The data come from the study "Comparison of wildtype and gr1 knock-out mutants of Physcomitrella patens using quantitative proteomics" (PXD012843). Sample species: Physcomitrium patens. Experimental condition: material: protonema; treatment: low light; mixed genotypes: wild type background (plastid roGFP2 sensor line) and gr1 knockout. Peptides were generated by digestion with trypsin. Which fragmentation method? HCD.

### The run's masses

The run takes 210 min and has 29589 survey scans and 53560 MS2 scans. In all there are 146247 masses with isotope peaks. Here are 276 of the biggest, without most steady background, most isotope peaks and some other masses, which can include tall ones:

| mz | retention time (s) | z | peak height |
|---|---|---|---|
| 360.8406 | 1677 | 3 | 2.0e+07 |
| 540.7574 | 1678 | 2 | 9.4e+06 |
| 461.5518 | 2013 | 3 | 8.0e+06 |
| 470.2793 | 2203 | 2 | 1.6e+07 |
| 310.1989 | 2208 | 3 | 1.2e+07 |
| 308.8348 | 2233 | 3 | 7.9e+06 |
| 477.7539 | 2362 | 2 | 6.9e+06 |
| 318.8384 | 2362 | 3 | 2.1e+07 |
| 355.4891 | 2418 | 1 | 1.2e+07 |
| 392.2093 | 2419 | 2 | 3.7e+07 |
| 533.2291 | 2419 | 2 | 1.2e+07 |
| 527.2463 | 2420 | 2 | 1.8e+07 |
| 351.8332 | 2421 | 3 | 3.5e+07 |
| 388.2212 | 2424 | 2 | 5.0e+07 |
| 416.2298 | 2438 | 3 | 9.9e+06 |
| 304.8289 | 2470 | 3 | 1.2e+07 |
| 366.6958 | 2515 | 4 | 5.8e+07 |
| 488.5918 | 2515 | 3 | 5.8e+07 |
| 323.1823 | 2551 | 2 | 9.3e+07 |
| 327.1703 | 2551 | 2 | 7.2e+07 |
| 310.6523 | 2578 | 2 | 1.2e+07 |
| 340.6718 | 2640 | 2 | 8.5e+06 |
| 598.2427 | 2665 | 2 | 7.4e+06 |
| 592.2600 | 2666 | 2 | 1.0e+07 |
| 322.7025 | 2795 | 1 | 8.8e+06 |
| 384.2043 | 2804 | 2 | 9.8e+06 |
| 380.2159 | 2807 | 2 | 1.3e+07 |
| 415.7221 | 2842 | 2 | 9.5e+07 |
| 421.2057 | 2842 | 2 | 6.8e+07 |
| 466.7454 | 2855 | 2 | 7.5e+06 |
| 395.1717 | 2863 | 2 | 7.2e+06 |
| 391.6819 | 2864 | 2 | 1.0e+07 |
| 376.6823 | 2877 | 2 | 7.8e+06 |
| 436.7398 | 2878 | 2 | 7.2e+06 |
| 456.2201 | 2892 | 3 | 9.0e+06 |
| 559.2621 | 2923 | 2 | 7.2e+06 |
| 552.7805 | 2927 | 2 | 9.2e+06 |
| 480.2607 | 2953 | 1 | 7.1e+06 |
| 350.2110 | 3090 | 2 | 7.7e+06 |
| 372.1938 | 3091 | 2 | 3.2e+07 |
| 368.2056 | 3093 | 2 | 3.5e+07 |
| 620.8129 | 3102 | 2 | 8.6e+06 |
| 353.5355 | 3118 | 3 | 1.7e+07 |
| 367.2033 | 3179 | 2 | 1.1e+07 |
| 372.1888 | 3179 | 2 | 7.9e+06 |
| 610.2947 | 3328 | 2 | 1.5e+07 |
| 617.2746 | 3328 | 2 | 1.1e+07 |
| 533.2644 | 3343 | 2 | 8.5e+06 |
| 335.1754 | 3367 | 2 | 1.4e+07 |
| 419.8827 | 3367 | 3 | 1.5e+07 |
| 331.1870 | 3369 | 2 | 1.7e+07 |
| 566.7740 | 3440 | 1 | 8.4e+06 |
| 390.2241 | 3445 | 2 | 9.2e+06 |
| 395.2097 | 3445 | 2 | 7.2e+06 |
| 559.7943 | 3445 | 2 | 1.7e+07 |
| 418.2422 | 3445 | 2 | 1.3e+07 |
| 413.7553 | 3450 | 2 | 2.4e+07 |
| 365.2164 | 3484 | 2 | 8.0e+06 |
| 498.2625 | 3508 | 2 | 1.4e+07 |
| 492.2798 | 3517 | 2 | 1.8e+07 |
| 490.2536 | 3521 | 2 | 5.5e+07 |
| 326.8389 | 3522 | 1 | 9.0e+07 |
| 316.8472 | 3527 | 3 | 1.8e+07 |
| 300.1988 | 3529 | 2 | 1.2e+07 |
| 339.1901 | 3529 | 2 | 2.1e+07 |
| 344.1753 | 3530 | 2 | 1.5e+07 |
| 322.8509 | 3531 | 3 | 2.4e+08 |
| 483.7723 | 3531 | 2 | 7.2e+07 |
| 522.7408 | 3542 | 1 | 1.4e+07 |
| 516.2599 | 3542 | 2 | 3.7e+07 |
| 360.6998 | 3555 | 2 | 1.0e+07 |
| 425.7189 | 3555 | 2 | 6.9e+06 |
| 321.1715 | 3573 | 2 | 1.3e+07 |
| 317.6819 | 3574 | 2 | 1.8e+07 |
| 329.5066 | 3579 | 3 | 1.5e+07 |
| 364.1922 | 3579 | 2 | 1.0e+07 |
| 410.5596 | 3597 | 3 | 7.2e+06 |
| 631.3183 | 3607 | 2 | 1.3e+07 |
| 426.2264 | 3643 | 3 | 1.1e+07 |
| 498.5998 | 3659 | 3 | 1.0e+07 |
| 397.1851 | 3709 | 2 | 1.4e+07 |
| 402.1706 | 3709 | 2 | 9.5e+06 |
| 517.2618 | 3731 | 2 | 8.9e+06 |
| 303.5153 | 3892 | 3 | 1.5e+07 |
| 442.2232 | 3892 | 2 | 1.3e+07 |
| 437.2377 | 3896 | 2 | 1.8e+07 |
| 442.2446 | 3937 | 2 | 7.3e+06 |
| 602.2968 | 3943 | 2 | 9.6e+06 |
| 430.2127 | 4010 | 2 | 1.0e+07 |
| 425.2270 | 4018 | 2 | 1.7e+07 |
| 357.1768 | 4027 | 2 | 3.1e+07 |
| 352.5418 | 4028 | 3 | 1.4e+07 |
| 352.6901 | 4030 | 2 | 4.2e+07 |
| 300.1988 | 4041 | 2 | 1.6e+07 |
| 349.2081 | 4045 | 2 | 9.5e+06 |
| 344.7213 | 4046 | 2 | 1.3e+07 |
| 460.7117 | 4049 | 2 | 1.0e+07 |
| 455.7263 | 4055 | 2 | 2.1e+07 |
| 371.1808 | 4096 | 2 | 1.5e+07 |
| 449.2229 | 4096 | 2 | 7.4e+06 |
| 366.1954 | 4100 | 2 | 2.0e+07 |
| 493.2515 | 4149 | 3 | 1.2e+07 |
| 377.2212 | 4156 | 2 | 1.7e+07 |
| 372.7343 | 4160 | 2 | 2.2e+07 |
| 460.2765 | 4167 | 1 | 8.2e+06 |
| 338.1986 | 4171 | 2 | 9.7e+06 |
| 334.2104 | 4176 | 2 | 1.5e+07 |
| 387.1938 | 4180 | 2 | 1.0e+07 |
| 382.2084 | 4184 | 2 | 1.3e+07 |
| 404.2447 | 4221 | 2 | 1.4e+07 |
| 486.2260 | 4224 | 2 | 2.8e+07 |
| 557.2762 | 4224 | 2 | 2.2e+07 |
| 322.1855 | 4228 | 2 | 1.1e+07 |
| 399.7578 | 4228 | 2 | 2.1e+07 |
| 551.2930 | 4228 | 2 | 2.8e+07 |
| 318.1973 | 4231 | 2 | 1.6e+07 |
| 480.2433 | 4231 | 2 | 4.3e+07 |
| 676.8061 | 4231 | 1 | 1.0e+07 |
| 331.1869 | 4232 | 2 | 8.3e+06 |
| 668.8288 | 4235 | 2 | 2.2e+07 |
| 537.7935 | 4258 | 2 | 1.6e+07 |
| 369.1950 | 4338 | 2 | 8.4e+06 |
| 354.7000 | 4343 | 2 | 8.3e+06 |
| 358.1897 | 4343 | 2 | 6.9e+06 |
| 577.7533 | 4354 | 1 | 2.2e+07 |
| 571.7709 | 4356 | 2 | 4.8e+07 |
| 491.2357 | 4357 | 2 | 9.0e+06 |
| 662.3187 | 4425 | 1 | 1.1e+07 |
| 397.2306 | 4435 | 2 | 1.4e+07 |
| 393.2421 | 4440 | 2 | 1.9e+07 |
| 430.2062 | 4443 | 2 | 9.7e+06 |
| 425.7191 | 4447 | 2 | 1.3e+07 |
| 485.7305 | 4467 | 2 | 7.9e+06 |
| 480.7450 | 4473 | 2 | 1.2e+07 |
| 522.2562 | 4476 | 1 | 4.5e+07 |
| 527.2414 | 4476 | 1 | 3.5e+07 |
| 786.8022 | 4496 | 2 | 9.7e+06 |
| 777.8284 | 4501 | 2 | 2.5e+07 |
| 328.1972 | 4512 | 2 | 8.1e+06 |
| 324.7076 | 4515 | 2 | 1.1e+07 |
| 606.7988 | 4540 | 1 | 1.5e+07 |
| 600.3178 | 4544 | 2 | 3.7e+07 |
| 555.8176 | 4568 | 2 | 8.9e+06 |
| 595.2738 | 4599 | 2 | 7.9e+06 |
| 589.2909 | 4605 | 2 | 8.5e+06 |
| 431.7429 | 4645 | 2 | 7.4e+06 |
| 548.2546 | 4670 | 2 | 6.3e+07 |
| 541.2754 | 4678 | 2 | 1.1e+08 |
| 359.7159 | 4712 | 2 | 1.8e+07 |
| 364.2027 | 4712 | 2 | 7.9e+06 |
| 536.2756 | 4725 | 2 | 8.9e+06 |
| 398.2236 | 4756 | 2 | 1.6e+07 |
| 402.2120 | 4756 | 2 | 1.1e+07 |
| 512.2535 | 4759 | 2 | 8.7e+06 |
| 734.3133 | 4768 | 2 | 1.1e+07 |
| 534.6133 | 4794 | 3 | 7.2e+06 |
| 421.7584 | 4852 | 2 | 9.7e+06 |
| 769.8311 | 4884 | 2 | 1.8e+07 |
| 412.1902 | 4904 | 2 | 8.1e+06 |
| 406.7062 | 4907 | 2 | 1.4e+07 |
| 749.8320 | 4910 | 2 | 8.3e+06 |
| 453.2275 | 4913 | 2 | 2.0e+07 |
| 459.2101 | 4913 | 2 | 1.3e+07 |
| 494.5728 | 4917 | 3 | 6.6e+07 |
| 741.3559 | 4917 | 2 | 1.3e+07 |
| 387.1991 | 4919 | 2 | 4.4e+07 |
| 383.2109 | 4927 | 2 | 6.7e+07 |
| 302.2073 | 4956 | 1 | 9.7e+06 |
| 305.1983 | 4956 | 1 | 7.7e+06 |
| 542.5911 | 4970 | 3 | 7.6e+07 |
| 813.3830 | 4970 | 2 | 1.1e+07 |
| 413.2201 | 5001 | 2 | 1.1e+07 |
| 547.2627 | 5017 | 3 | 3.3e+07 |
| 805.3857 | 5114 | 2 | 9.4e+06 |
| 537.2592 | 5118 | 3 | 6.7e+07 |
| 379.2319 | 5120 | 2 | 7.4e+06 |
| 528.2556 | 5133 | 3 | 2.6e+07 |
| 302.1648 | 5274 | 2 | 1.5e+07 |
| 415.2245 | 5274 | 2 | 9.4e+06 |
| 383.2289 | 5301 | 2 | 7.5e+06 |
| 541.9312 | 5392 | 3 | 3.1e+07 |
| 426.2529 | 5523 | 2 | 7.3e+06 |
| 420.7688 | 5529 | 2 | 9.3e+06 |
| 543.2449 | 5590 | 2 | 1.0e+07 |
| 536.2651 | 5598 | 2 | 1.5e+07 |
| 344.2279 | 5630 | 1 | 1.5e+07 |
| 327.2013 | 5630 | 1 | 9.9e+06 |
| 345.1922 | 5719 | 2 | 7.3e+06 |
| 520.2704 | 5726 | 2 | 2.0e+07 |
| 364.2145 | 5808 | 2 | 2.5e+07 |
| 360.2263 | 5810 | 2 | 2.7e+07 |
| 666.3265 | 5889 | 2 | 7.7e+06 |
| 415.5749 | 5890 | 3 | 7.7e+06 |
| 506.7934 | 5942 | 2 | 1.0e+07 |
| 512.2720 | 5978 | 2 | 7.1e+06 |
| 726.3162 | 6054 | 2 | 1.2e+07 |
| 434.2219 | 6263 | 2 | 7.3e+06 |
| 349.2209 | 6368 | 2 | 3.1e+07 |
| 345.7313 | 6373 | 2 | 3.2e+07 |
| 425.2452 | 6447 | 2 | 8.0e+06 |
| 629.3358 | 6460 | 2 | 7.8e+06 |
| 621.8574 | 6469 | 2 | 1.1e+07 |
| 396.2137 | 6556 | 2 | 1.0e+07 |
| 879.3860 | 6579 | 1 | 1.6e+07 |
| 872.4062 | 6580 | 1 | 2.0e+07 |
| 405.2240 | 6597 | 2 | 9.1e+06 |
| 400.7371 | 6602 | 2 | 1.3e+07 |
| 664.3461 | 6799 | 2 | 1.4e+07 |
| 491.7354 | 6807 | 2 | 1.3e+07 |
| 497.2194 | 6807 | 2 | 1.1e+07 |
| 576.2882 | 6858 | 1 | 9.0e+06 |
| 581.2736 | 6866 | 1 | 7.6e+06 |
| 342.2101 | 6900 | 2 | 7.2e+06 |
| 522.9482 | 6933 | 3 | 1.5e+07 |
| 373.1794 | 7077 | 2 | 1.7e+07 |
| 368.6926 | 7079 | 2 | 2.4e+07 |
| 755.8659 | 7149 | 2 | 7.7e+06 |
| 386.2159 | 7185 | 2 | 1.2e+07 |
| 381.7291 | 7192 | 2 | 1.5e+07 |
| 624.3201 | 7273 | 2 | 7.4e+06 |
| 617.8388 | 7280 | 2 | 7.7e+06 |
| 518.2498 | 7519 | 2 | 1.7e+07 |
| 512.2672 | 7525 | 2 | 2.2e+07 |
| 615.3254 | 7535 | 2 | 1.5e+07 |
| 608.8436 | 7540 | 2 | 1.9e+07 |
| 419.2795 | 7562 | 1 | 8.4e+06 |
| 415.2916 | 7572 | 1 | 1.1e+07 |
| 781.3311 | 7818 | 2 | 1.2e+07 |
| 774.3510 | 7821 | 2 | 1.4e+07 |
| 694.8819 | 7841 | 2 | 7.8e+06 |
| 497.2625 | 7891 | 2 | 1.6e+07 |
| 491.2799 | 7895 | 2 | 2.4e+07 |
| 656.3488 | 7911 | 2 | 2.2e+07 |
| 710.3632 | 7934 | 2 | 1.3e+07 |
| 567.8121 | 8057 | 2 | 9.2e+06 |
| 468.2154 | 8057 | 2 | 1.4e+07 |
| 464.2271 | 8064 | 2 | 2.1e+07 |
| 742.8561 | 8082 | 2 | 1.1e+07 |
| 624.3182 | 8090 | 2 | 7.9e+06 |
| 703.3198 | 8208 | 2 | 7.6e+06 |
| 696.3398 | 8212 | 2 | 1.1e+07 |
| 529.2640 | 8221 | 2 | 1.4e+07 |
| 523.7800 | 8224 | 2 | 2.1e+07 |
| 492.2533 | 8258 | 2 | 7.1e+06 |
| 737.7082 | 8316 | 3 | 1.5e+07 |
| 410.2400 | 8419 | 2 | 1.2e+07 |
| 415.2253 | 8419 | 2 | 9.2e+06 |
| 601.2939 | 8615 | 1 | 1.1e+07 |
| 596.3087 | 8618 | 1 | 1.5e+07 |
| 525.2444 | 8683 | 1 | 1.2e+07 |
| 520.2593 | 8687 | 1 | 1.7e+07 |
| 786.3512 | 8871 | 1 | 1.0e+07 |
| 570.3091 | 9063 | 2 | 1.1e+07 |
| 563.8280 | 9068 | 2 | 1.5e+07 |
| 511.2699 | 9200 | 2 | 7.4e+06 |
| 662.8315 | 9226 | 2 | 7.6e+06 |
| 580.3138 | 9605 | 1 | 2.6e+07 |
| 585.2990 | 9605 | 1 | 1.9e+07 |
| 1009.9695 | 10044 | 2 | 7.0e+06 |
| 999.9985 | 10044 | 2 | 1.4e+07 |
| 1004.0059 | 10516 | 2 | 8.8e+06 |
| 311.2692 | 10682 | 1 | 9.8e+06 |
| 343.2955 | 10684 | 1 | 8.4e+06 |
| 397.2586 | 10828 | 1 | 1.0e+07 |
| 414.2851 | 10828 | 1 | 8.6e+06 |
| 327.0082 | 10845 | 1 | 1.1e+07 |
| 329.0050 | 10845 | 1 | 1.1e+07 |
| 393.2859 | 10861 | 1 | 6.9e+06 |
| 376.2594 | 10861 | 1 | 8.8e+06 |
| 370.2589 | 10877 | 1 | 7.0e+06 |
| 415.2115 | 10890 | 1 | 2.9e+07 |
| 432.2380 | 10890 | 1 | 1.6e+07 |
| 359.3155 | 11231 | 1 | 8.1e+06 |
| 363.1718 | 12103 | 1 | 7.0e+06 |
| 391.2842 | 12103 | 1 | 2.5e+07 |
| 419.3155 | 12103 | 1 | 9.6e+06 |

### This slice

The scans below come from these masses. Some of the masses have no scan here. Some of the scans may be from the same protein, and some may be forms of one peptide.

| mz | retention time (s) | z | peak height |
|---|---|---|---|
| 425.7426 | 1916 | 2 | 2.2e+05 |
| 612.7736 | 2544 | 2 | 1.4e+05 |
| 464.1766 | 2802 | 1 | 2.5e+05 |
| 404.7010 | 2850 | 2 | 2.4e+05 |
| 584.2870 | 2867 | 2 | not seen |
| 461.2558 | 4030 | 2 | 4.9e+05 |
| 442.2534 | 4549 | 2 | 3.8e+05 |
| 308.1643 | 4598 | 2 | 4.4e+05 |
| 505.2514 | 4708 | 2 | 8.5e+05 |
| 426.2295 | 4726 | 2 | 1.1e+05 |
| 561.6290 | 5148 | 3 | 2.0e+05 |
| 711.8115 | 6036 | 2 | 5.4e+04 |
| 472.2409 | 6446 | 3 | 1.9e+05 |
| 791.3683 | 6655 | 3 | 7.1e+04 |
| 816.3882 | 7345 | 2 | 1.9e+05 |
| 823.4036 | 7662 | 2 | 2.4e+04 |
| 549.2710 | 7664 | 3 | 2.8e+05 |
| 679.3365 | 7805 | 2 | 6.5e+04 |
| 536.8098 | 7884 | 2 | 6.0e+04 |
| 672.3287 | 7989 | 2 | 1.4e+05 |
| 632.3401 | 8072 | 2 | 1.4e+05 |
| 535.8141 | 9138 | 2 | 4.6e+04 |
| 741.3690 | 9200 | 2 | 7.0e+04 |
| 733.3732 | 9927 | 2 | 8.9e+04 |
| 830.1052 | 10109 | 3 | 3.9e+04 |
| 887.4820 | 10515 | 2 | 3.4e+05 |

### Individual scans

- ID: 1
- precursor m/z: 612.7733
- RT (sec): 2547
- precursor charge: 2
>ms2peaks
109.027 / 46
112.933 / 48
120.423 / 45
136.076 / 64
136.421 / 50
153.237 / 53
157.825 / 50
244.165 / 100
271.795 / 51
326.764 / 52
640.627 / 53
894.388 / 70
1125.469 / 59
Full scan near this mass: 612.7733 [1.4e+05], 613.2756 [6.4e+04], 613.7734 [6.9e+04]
Putative IDs:
* VGSSDNEEYPK | 0.90
From: Uncharacterized protein (LOC112294396, A9SDL8)
Identified fragments:
m/z 244.165: y2
m/z 894.388: y7
m/z 1125.469: y10
m/z 136.076: immonium Y

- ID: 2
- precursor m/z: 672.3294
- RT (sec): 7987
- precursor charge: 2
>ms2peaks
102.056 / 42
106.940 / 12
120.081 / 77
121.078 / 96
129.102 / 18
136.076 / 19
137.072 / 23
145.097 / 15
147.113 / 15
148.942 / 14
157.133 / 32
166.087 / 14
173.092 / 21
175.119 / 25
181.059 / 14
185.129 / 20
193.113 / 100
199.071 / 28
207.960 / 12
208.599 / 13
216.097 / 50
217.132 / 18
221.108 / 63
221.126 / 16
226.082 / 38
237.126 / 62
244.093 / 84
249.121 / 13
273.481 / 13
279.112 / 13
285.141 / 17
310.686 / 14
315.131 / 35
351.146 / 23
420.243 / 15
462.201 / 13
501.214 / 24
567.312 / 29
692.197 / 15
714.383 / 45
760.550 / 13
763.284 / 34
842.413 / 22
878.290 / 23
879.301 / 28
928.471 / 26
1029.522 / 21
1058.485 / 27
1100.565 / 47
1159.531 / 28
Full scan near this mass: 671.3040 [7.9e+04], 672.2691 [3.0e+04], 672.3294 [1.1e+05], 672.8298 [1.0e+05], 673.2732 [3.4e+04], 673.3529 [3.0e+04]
Putative IDs:
* NEATDVFFATTK | 0.99
From: a variant or close relative of Coatomer subunit gamma (LOC112278407, A9TP01)
Identified fragments:
m/z 147.113: y1
m/z 420.243: y4
m/z 567.312: y5
m/z 714.383: y6
m/z 928.471: y8
m/z 1029.522: y9
m/z 1100.565: y10
m/z 244.093: b2
m/z 315.131: b3
m/z 129.102: y1-H2O
m/z 226.082: b2-H2O
m/z 216.097: a2
m/z 102.056: immonium E
m/z 120.081: immonium F

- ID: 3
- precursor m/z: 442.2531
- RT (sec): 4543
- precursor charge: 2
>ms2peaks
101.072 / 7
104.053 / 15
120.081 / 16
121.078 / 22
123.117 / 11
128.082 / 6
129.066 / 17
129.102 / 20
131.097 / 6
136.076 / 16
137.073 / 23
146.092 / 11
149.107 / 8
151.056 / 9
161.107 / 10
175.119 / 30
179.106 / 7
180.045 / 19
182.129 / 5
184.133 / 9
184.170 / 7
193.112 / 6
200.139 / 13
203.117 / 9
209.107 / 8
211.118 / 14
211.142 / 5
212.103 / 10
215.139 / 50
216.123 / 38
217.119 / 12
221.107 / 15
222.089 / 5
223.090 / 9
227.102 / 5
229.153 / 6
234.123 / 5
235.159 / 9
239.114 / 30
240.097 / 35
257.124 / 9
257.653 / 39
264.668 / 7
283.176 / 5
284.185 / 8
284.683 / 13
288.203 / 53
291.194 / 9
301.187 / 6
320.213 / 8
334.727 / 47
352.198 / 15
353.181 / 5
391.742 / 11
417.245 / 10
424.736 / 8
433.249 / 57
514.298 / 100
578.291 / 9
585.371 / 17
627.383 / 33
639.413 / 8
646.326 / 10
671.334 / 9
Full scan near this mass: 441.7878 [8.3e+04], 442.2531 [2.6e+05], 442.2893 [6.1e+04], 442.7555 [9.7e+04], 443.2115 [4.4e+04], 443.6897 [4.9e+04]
Putative IDs:
* QQLPEIR | 0.99
From: Uncharacterized protein (LOC112294396, A9SDL8)
Identified fragments:
m/z 175.119: y1
m/z 288.203: y2
m/z 417.245: y3
m/z 514.298: y4
m/z 257.653: y4^2+
m/z 627.383: y5
m/z 257.124: b2
m/z 239.114: b2-H2O
m/z 240.097: b2-NH3
m/z 352.198: b3-H2O
m/z 353.181: b3-NH3
m/z 578.291: b5-H2O
m/z 101.072: a1
m/z 433.249: precursor-H2O^2+
m/z 211.142: LP internal
m/z 227.102: PE internal

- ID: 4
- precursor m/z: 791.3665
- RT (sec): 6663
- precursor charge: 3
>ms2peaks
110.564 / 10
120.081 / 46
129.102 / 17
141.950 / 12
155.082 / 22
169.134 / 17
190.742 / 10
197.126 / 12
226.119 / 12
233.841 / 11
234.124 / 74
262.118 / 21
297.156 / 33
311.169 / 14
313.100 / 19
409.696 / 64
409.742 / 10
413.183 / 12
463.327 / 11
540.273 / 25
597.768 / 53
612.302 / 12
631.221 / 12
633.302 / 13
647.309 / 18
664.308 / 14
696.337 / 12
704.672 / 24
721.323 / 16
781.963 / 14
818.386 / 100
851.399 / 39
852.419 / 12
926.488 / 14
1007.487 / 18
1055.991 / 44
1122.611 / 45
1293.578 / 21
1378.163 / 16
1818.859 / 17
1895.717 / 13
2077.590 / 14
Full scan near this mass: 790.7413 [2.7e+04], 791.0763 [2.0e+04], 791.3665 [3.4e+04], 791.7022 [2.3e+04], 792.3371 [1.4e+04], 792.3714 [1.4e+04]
Putative IDs:
* NFPGAGEKPPTDEDVPGMSGGAGGK | 0.60
From: Eukaryotic translation initiation factor 3 subunit G (LOC112286239, A9SGZ9), if the peptide is right
Identified fragments:
m/z 664.308: y8
m/z 721.323: y9
m/z 818.386: y10
m/z 409.696: y10^2+
m/z 1055.991: y23^2+
m/z 262.118: b2
m/z 129.102: y1-H2O
m/z 597.768: b12-NH3^2+
m/z 234.124: a2
m/z 155.082: PG internal
m/z 226.119: PGA internal
m/z 120.081: immonium F

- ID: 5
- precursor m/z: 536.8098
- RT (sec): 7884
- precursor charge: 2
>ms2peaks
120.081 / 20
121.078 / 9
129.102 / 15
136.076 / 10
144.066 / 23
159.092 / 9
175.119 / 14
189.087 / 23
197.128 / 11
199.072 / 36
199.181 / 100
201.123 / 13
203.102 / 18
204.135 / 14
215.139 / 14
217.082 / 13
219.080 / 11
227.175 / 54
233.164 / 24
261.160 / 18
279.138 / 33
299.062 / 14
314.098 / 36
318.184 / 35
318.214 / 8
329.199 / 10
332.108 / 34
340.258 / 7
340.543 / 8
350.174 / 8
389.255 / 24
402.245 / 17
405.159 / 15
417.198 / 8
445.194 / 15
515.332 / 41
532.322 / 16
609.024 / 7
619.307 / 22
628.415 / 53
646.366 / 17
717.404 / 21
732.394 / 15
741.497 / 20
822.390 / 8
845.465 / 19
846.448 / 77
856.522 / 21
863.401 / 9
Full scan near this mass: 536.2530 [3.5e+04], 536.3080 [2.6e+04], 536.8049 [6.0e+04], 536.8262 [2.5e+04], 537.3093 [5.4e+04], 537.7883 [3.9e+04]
Putative IDs:
* LIEANPLFR | 0.98
From: CTLH domain-containing protein (LOC112286580, A0A7I4EJK1)
Identified fragments:
m/z 175.119: y1
m/z 532.322: y4
m/z 646.366: y5
m/z 717.404: y6
m/z 846.448: y7
m/z 227.175: b2
m/z 199.181: a2
m/z 120.081: immonium F

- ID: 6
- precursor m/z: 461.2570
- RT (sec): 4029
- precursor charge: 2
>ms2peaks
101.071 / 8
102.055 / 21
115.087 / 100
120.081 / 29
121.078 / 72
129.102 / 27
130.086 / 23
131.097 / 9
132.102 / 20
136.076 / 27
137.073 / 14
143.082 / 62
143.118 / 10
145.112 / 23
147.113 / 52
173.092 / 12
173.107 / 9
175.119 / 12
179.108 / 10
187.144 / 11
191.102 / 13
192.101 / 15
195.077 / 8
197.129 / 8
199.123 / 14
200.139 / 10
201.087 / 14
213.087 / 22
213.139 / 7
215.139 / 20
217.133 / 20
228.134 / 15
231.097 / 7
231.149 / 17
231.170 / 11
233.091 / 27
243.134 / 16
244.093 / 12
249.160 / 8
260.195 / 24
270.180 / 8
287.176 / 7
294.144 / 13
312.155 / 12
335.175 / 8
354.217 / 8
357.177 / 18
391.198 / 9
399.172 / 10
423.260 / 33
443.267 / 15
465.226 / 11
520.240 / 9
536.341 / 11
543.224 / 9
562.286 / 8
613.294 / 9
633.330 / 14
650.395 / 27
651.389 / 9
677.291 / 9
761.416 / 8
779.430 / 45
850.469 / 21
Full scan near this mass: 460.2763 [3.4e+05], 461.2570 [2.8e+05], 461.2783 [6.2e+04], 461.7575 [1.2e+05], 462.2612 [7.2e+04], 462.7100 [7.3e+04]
Putative IDs:
* AAENIYIK | 0.99
From: Uncharacterized protein (LOC112291882, A9TVT2)
Identified fragments:
m/z 147.113: y1
m/z 260.195: y2
m/z 423.260: y3
m/z 536.341: y4
m/z 650.395: y5
m/z 779.430: y6
m/z 850.469: y7
m/z 143.082: b2
m/z 129.102: y1-H2O
m/z 130.086: y1-NH3
m/z 761.416: y6-H2O
m/z 115.087: a2
m/z 357.177: ENI internal
m/z 391.198: NIY internal
m/z 520.240: ENIY internal
m/z 102.055: immonium E
m/z 136.076: immonium Y

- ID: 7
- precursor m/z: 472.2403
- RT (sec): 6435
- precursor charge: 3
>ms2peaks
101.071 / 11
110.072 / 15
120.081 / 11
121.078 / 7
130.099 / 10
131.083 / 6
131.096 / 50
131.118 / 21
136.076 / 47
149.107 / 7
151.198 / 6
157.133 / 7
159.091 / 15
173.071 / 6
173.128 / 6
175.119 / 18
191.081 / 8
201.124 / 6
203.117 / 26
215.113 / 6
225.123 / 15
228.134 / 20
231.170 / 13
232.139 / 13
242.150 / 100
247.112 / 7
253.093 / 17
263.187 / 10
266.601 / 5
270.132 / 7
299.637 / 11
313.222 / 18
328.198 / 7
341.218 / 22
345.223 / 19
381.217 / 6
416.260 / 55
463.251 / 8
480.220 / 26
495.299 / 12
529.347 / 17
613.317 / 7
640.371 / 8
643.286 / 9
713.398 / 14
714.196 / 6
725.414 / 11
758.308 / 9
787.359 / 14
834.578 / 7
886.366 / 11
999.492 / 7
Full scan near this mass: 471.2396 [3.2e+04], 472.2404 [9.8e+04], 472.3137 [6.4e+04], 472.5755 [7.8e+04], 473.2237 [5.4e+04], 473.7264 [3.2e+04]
Putative IDs:
* HDLNYDQIALGR | 0.99
From: NAD(P)H-quinone oxidoreductase subunit I, chloroplastic (ndhI, Q6YXP9)
Identified fragments:
m/z 175.119: y1
m/z 232.139: y2
m/z 345.223: y3
m/z 416.260: y4
m/z 529.347: y5
m/z 253.093: b2
m/z 480.220: b4
m/z 643.286: b5
m/z 758.308: b6
m/z 886.366: b7
m/z 215.113: y2-NH3
m/z 328.198: y3-NH3
m/z 640.371: y6-NH3
m/z 242.150: ALG internal
m/z 101.071: immonium Q
m/z 110.072: immonium H
m/z 136.076: immonium Y

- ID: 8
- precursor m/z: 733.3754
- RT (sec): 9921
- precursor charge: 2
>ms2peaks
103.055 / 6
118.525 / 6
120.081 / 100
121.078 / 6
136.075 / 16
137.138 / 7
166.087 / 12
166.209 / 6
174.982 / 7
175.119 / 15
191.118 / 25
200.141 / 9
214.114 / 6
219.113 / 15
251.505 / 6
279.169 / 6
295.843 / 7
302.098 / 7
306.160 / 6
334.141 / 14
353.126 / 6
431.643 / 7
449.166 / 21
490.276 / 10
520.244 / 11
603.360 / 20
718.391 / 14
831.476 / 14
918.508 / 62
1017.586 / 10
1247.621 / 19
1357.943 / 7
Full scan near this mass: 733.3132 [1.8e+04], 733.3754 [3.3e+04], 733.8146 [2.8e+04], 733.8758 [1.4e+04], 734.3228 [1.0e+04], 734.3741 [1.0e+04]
Putative IDs:
* FADDVSLDIIAMR | 0.99
From: AAA+ ATPase domain-containing protein (LOC112289611, A0A2K1JRS8)
Identified fragments:
m/z 175.119: y1
m/z 306.160: y2
m/z 490.276: y4
m/z 603.360: y5
m/z 718.391: y6
m/z 831.476: y7
m/z 918.508: y8
m/z 1247.621: y11
m/z 219.113: b2
m/z 334.141: b3
m/z 449.166: b4
m/z 191.118: a2
m/z 302.098: ADD internal
m/z 120.081: immonium F

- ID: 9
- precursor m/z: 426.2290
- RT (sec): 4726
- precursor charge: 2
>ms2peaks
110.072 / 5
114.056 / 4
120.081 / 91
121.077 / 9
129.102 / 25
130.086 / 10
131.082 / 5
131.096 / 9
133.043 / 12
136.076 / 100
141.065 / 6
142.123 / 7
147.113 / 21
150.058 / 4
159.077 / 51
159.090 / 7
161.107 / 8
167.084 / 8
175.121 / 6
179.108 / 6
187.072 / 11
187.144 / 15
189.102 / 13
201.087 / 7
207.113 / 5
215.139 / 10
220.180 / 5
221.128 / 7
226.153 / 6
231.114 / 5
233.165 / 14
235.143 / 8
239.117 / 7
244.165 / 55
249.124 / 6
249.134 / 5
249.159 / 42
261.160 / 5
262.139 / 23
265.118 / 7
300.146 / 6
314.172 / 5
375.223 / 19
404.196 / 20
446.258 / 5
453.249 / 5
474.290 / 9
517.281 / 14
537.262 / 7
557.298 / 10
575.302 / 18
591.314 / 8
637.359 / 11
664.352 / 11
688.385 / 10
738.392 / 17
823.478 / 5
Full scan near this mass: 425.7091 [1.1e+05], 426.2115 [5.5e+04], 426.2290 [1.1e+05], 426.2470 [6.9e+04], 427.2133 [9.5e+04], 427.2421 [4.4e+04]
Putative IDs:
* YLEALDK | 0.99
From: CTLH domain-containing protein (LOC112286580, A0A7I4EJK1)
Identified fragments:
m/z 147.113: y1
m/z 262.139: y2
m/z 375.223: y3
m/z 446.258: y4
m/z 575.302: y5
m/z 688.385: y6
m/z 129.102: y1-H2O
m/z 130.086: y1-NH3
m/z 249.159: a2
m/z 314.172: LEA internal
m/z 136.076: immonium Y

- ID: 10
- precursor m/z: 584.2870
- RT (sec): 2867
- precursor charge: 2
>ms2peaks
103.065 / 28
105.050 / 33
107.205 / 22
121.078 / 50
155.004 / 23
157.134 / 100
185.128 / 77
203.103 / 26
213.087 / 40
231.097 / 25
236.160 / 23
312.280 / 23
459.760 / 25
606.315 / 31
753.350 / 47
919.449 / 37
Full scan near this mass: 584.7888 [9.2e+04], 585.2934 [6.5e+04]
Putative IDs:
* AITEM[+15.9949]SGVTSR | 0.90
From: a variant or close relative of Coatomer subunit gamma (LOC112278407, A9TP01)
Identified fragments:
m/z 606.315: y6
m/z 753.350: y7
m/z 185.128: b2
m/z 919.449: y9-CH4SO
m/z 157.134: a2
m/z 203.103: TE-CO internal
m/z 213.087: TE-H2O internal
m/z 231.097: TE internal

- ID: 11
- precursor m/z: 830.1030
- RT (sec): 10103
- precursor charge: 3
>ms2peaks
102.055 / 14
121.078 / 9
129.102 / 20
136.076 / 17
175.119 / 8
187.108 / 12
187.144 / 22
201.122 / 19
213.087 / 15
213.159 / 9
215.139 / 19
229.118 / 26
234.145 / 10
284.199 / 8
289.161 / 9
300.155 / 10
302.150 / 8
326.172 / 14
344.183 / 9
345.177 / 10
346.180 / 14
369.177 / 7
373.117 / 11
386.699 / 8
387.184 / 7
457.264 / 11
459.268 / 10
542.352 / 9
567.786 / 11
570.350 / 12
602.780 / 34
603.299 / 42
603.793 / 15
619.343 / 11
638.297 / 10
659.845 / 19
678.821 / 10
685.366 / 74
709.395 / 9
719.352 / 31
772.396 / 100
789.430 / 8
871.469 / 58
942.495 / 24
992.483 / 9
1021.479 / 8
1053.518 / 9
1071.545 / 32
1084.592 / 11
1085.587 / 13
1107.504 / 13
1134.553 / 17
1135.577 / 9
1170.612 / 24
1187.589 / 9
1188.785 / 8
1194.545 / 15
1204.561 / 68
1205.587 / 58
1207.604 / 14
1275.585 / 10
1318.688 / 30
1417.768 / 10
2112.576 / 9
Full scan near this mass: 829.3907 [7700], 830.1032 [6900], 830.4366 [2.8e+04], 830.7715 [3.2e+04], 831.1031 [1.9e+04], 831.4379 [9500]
Putative IDs:
* KVDLYEN[+0.9840]GTIAIVEAVSPELGNR | 0.85
From: AAA+ ATPase domain-containing protein (LOC112289611, A0A2K1JRS8)
Identified fragments:
m/z 175.119: y1
m/z 289.161: y2
m/z 346.180: y3
m/z 459.268: y4
m/z 685.366: y6
m/z 772.396: y7
m/z 386.699: y7^2+
m/z 871.469: y8
m/z 942.495: y9
m/z 1071.545: y10
m/z 1170.612: y11
m/z 619.343: b5
m/z 1021.479: b9
m/z 1134.553: b10
m/z 567.786: b10^2+
m/z 1205.587: b11
m/z 603.299: b11^2+
m/z 1318.688: b12
m/z 659.845: b12^2+
m/z 1417.768: b13
m/z 709.395: b13^2+
m/z 1053.518: y10-H2O
m/z 326.172: b3-NH3
m/z 1187.589: b11-H2O
m/z 187.108: VS internal
m/z 187.144: TI-CO internal
m/z 201.122: DL-CO internal
m/z 213.159: IV internal
m/z 215.139: TI internal
m/z 229.118: DL internal
m/z 300.155: VEA internal
m/z 387.184: N[+0.9840]GTI internal
m/z 102.055: immonium E
m/z 136.076: immonium Y

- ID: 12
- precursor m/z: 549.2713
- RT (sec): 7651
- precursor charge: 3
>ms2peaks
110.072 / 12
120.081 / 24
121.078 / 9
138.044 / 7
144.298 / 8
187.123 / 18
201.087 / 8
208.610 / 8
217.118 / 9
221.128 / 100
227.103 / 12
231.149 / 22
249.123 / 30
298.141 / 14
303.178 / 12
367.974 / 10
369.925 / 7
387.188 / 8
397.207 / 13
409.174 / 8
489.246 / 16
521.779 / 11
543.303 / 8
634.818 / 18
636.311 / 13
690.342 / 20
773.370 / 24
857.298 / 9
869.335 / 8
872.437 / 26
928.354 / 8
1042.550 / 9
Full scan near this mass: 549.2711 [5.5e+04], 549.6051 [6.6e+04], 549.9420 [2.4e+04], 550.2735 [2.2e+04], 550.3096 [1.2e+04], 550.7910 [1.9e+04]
Putative IDs:
* TFEPEAVVHFGEQR | 0.99
From: NAD-dependent epimerase/dehydratase domain-containing protein (LOC112287615, A0A2K1JYE5)
Identified fragments:
m/z 303.178: y2
m/z 489.246: y4
m/z 636.311: y5
m/z 773.370: y6
m/z 387.188: y6^2+
m/z 872.437: y7
m/z 1042.550: y9
m/z 521.779: y9^2+
m/z 634.818: y11^2+
m/z 249.123: b2
m/z 690.342: y12-H2O^2+
m/z 221.128: a2
m/z 201.087: EA internal
m/z 227.103: EP internal
m/z 298.141: PEA internal
m/z 397.207: PEAV internal
m/z 110.072: immonium H
m/z 120.081: immonium F

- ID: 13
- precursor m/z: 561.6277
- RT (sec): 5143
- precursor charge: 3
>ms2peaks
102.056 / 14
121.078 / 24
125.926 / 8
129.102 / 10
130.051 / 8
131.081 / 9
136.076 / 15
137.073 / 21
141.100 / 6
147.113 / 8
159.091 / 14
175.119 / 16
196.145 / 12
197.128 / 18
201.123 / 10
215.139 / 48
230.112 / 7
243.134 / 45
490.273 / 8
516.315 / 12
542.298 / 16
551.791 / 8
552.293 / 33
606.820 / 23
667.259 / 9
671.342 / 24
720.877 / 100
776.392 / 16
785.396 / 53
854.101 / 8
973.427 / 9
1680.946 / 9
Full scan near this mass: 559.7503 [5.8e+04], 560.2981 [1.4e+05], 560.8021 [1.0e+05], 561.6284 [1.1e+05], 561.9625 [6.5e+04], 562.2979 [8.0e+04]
Putative IDs:
* IEVEEERNPAVIER | 0.99
From: a variant or close relative of Proteasome subunit alpha type (LOC112293918, A9REG6)
Identified fragments:
m/z 175.119: y1
m/z 516.315: y4
m/z 542.298: y9^2+
m/z 606.820: y10^2+
m/z 671.342: y11^2+
m/z 720.877: y12^2+
m/z 785.396: y13^2+
m/z 243.134: b2
m/z 776.392: y13-H2O^2+
m/z 215.139: a2
m/z 102.056: immonium E

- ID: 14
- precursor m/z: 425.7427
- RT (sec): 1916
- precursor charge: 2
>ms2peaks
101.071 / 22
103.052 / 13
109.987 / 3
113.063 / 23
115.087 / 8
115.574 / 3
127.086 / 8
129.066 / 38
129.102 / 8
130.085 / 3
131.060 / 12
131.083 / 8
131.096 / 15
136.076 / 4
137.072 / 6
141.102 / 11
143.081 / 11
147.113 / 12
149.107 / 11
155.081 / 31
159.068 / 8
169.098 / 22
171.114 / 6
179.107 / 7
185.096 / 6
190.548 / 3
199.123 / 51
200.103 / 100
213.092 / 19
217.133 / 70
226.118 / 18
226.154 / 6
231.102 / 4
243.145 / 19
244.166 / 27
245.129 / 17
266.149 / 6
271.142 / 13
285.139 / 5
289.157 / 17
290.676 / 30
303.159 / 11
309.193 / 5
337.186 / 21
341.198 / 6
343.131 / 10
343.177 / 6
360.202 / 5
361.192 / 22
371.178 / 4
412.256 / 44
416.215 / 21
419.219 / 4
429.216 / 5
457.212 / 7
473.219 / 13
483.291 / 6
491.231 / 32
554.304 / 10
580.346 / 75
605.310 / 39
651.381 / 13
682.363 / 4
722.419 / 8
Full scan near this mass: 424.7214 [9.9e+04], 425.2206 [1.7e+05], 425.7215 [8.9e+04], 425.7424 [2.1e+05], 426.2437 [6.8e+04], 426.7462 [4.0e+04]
Putative IDs:
* GAAAPAPAPK | 0.99
From: Thylakoid soluble phosphoprotein TSP9 (LOC112293990, A0A7I3YYL0)
Identified fragments:
m/z 147.113: y1
m/z 244.166: y2
m/z 412.256: y4
m/z 483.291: y5
m/z 580.346: y6
m/z 290.676: y6^2+
m/z 651.381: y7
m/z 722.419: y8
m/z 129.066: b2
m/z 200.103: b3
m/z 271.142: b4
m/z 129.102: y1-H2O
m/z 130.085: y1-NH3
m/z 226.154: y2-H2O
m/z 101.071: a2
m/z 243.145: a4
m/z 266.149: PAP internal
m/z 337.186: APAP internal

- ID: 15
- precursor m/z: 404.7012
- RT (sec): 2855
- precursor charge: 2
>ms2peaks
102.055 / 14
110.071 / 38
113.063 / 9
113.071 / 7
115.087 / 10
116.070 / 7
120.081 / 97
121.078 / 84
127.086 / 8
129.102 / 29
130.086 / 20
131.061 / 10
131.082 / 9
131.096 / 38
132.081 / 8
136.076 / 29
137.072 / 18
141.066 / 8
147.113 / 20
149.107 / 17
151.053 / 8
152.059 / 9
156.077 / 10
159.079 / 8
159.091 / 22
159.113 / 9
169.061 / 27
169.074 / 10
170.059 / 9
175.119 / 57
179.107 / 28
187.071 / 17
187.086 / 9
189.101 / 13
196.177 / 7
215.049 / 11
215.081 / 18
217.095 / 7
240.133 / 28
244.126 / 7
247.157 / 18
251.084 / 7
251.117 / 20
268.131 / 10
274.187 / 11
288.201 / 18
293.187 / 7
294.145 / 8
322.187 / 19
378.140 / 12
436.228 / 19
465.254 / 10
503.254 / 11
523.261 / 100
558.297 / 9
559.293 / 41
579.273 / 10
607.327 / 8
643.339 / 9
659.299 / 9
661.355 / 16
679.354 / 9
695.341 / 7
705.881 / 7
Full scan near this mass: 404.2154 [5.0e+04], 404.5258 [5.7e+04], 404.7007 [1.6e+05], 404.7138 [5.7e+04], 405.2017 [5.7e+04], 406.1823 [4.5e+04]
Putative IDs:
* EGVSNFR | 0.90
From: Coatomer subunit gamma (LOC112278407, A9TP01)
Identified fragments:
m/z 175.119: y1
m/z 322.187: y2
m/z 436.228: y3
m/z 523.261: y4
m/z 679.354: y6
m/z 187.071: b2
m/z 169.061: b2-H2O
m/z 268.131: b3-H2O
m/z 102.055: a1
m/z 159.079: a2
m/z 120.081: immonium F

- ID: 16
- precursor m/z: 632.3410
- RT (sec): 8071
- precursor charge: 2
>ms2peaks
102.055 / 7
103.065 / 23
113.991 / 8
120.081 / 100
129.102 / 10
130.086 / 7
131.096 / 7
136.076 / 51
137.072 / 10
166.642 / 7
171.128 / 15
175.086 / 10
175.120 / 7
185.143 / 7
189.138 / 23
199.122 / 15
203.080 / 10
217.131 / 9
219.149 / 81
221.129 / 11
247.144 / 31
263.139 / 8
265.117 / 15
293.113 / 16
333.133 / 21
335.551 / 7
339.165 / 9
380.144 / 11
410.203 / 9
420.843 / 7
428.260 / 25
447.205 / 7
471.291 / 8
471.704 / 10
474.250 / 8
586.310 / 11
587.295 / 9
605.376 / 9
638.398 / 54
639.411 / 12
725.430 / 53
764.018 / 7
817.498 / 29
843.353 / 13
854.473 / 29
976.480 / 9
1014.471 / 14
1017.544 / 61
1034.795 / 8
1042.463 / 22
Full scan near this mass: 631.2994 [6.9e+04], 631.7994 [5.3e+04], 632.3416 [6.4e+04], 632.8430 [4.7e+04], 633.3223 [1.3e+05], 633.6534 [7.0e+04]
Putative IDs:
* FVYESPLPVGR | 0.99
From: Proteasome subunit alpha type (LOC112293918, A9REG6)
Identified fragments:
m/z 175.120: y1
m/z 428.260: y4
m/z 638.398: y6
m/z 725.430: y7
m/z 854.473: y8
m/z 1017.544: y9
m/z 247.144: b2
m/z 410.203: b3
m/z 219.149: a2
m/z 263.139: VY internal
m/z 265.117: YE-CO internal
m/z 293.113: YE internal
m/z 380.144: YES internal
m/z 102.055: immonium E
m/z 120.081: immonium F
m/z 136.076: immonium Y

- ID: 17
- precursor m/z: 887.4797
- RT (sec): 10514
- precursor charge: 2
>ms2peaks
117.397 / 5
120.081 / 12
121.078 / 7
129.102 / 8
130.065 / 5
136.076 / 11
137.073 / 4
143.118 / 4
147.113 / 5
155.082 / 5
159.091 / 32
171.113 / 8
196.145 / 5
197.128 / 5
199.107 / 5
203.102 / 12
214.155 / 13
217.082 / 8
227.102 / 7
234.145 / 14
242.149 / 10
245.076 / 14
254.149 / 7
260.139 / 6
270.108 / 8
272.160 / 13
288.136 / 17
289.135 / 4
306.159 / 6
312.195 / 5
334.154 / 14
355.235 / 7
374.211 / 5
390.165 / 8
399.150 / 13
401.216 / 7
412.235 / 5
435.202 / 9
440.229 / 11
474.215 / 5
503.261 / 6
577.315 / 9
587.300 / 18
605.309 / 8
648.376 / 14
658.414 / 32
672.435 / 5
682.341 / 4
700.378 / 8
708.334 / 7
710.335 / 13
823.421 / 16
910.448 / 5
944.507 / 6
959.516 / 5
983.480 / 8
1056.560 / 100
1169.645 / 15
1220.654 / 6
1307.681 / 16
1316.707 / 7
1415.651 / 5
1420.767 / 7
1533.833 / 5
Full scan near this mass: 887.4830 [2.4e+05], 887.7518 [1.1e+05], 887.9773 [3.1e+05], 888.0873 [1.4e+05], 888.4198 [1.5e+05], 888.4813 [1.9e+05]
Putative IDs:
* GLTWFIPGEDPTLISK | 0.99
From: AAA+ ATPase domain-containing protein (LOC112289611, A0A2K1JRS8)
Identified fragments:
m/z 147.113: y1
m/z 234.145: y2
m/z 658.414: y6
m/z 1056.560: y10
m/z 1169.645: y11
m/z 1316.707: y12
m/z 171.113: b2
m/z 272.160: b3
m/z 605.309: b5
m/z 129.102: y1-H2O
m/z 254.149: b3-H2O
m/z 440.229: b4-H2O
m/z 587.300: b5-H2O
m/z 700.378: b6-H2O
m/z 143.118: a2
m/z 577.315: a5
m/z 155.082: PG internal
m/z 199.107: PT internal
m/z 217.082: ED-CO internal
m/z 245.076: ED internal
m/z 260.139: TW-CO internal
m/z 288.136: TW internal
m/z 306.159: WF-CO internal
m/z 312.195: PTL internal
m/z 334.154: WF internal
m/z 399.150: PGED internal
m/z 401.216: LTW internal
m/z 435.202: TWF internal
m/z 120.081: immonium F
m/z 159.091: immonium W

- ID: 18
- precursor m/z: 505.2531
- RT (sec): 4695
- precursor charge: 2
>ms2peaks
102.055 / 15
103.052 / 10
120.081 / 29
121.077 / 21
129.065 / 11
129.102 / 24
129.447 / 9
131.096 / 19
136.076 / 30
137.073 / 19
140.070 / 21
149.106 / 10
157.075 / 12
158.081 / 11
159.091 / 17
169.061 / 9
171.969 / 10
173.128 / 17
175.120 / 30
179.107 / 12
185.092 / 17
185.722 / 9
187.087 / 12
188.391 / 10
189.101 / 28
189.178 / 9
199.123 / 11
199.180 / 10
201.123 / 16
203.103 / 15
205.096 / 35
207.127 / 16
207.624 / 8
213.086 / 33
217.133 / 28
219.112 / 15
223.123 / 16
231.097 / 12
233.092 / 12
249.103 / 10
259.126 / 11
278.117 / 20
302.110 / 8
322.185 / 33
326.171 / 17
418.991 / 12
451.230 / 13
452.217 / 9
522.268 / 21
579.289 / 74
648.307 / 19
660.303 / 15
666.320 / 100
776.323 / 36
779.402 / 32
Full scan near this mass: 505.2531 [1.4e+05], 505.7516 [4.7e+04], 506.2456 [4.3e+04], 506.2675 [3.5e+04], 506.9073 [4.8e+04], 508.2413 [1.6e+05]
Putative IDs:
* ETLSGAEFR | 0.99
From: AAA+ ATPase domain-containing protein (LOC112289611, A0A2K1JRS8)
Identified fragments:
m/z 175.120: y1
m/z 322.185: y2
m/z 451.230: y3
m/z 522.268: y4
m/z 579.289: y5
m/z 666.320: y6
m/z 779.402: y7
m/z 231.097: b2
m/z 648.307: y6-H2O
m/z 213.086: b2-H2O
m/z 326.171: b3-H2O
m/z 102.055: a1
m/z 203.103: a2
m/z 129.065: GA internal
m/z 173.128: LS-CO internal
m/z 201.123: LS internal
m/z 120.081: immonium F

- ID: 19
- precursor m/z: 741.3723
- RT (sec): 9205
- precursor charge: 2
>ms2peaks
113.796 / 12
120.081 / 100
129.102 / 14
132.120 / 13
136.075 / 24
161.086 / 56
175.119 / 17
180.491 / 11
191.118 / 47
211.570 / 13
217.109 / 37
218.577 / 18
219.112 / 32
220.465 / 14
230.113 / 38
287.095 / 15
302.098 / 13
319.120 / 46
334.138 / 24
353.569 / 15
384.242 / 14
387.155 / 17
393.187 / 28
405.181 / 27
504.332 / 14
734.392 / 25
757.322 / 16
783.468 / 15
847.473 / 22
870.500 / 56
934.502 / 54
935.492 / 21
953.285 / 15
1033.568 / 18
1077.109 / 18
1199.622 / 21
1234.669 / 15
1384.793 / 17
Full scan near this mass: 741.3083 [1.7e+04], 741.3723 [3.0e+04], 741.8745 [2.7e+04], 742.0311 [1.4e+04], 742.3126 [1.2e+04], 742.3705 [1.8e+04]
Against scan 8, this peptide measures about 15.99 Da heavier. Shared peaks include scan 8's b2, b3 and y1. Shifted by that mass: scan 8's y6 to 734.392, y7 to 847.473, y8 to 934.502.
Putative IDs:
* FADDVSLDIIAM[+15.9949]R | 0.99
From: AAA+ ATPase domain-containing protein (LOC112289611, A0A2K1JRS8)
Identified fragments:
m/z 175.119: y1
m/z 393.187: y3
m/z 734.392: y6
m/z 847.473: y7
m/z 934.502: y8
m/z 1033.568: y9
m/z 219.112: b2
m/z 334.138: b3
m/z 783.468: y7-CH4SO
m/z 870.500: y8-CH4SO
m/z 1199.622: y11-CH4SO
m/z 191.118: a2
m/z 302.098: ADD internal
m/z 120.081: immonium F

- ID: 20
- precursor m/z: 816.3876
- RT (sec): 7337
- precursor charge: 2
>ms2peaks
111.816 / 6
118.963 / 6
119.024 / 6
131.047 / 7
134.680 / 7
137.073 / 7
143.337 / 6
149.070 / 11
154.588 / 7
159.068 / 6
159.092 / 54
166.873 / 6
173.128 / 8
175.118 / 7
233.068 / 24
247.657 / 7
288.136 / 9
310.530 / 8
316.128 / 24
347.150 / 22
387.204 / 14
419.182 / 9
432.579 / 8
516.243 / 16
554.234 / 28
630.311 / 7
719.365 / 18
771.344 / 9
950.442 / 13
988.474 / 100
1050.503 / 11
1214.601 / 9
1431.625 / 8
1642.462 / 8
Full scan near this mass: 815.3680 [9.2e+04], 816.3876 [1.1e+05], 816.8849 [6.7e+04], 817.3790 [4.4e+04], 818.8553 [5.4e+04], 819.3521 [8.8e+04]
Putative IDs:
* SLWEQPGDAGSISER | 0.90
From: GIY-YIG domain-containing protein (LOC112290465, A0A2K1JMW9)
Identified fragments:
m/z 175.118: y1
m/z 719.365: y7
m/z 988.474: y10
m/z 1431.625: y13
m/z 387.204: b3
m/z 516.243: b4
m/z 630.311: y6-H2O
m/z 173.128: a2
m/z 316.128: WE internal
m/z 159.092: immonium W

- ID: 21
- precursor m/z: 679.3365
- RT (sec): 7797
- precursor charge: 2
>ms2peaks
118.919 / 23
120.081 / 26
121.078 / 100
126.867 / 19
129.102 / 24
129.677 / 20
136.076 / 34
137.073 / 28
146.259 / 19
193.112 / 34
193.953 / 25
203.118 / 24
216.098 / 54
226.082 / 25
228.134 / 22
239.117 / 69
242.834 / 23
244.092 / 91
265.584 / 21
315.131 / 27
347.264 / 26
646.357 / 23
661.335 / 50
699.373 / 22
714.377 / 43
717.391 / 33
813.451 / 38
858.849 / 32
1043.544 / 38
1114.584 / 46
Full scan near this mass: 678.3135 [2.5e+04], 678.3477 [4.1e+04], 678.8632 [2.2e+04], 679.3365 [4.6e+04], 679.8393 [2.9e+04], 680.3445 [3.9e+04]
Putative IDs:
* NEATEVFFATTK | 0.90
From: Coatomer subunit gamma (LOC112278407, A9TP01)
Identified fragments:
m/z 714.377: y6
m/z 813.451: y7
m/z 1043.544: y9
m/z 1114.584: y10
m/z 244.092: b2
m/z 315.131: b3
m/z 129.102: y1-H2O
m/z 226.082: b2-H2O
m/z 216.098: a2
m/z 120.081: immonium F

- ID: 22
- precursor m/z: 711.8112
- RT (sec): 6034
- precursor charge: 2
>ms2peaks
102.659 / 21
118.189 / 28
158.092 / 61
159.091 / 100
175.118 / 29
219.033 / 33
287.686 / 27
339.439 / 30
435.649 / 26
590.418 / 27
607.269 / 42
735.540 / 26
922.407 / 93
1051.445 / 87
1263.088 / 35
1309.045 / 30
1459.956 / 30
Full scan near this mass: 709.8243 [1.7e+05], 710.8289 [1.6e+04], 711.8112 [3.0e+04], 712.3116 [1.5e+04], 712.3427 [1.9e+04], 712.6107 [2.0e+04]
Putative IDs:
* NAWESLDSESER | 0.90
From: Coatomer subunit gamma (LOC112278407, A9TP01)
Identified fragments:
m/z 175.118: y1
m/z 607.269: y5
m/z 922.407: y8
m/z 1051.445: y9
m/z 158.092: a2
m/z 159.091: immonium W

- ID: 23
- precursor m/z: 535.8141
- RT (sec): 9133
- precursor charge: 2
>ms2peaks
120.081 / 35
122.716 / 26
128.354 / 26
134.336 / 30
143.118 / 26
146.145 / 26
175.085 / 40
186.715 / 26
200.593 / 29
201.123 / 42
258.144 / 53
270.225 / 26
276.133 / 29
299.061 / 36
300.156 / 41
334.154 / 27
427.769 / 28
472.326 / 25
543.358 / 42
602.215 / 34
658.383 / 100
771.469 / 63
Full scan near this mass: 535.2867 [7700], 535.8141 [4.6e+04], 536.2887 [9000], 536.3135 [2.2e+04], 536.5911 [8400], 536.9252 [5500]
Putative IDs:
* ADILDAALLR | 0.90
From: AAA+ ATPase domain-containing protein (LOC112289611, A0A2K1JRS8)
Identified fragments:
m/z 472.326: y4
m/z 543.358: y5
m/z 658.383: y6
m/z 771.469: y7
m/z 300.156: b3

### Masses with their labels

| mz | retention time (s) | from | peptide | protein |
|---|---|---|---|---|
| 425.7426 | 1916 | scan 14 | GAAAPAPAPK | Thylakoid soluble phosphoprotein TSP9 (A0A7I3YYL0) |
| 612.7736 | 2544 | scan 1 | VGSSDNEEYPK | Uncharacterized protein (A9SDL8) |
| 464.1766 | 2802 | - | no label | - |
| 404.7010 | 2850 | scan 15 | EGVSNFR | Coatomer subunit gamma (A9TP01) |
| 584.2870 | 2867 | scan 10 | AITEM[+15.9949]SGVTSR | a variant or close relative of Coatomer subunit gamma (A9TP01) |
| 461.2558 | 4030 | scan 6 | AAENIYIK | Uncharacterized protein (A9TVT2) |
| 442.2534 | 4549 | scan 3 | QQLPEIR | Uncharacterized protein (A9SDL8) |
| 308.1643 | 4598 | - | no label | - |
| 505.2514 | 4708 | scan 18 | ETLSGAEFR | AAA+ ATPase domain-containing protein (A0A2K1JRS8) |
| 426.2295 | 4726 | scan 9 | YLEALDK | CTLH domain-containing protein (A0A7I4EJK1) |
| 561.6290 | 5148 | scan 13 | IEVEEERNPAVIER | a variant or close relative of Proteasome subunit alpha type (A9REG6) |
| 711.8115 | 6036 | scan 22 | NAWESLDSESER | Coatomer subunit gamma (A9TP01) |
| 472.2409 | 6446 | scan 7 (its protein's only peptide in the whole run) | HDLNYDQIALGR | ndhI (rests on one peptide) |
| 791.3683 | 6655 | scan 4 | NFPGAGEKPPTDEDVPGMSGGAGGK (uncertain) | Eukaryotic translation initiation factor 3 subunit G (A9SGZ9), if the peptide is right |
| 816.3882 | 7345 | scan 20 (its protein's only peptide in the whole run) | SLWEQPGDAGSISER | GIY-YIG domain-containing protein (A0A2K1JMW9) (rests on one peptide) |
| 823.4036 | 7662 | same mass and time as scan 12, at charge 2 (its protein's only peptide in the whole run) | TFEPEAVVHFGEQR | NAD-dependent epimerase/dehydratase domain-containing protein (A0A2K1JYE5) (rests on one peptide) |
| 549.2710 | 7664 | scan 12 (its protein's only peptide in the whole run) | TFEPEAVVHFGEQR | NAD-dependent epimerase/dehydratase domain-containing protein (A0A2K1JYE5) (rests on one peptide) |
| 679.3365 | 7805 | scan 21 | NEATEVFFATTK | Coatomer subunit gamma (A9TP01) |
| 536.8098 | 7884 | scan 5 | LIEANPLFR | CTLH domain-containing protein (A0A7I4EJK1) |
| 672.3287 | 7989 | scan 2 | NEATDVFFATTK | a variant or close relative of Coatomer subunit gamma (A9TP01) |
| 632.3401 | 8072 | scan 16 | FVYESPLPVGR | Proteasome subunit alpha type (A9REG6) |
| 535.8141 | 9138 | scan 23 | ADILDAALLR | AAA+ ATPase domain-containing protein (A0A2K1JRS8) |
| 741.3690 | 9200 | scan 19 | FADDVSLDIIAM[+15.9949]R | AAA+ ATPase domain-containing protein (A0A2K1JRS8) |
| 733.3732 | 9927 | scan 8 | FADDVSLDIIAMR | AAA+ ATPase domain-containing protein (A0A2K1JRS8) |
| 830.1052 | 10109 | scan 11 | KVDLYEN[+0.9840]GTIAIVEAVSPELGNR | AAA+ ATPase domain-containing protein (A0A2K1JRS8) |
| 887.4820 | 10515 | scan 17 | GLTWFIPGEDPTLISK | AAA+ ATPase domain-containing protein (A0A2K1JRS8) |

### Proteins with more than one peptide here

- Scans 1 and 3: 2 peptides of Uncharacterized protein (LOC112294396, A9SDL8). These scans cover residues 103-113 and 215-221 of its 233 residues.
- Scans 2, 10, 15, 21 and 22: 5 peptides of Coatomer subunit gamma (LOC112278407, A9TP01) or of its close relatives.
- Scans 5 and 9: 2 peptides of CTLH domain-containing protein (LOC112286580, A0A7I4EJK1). These scans cover residues 81-87 and 150-158 of its 1158 residues.
- Scans 8, 11, 17, 18, 19 and 23: 5 peptides of AAA+ ATPase domain-containing protein (LOC112289611, A0A2K1JRS8). These scans cover residues 118-140, 384-393, 424-436, 527-542 and 665-673 of its 698 residues.
- Scans 13 and 16: 2 peptides of Proteasome subunit alpha type (LOC112293918, A9REG6) or of its close relatives.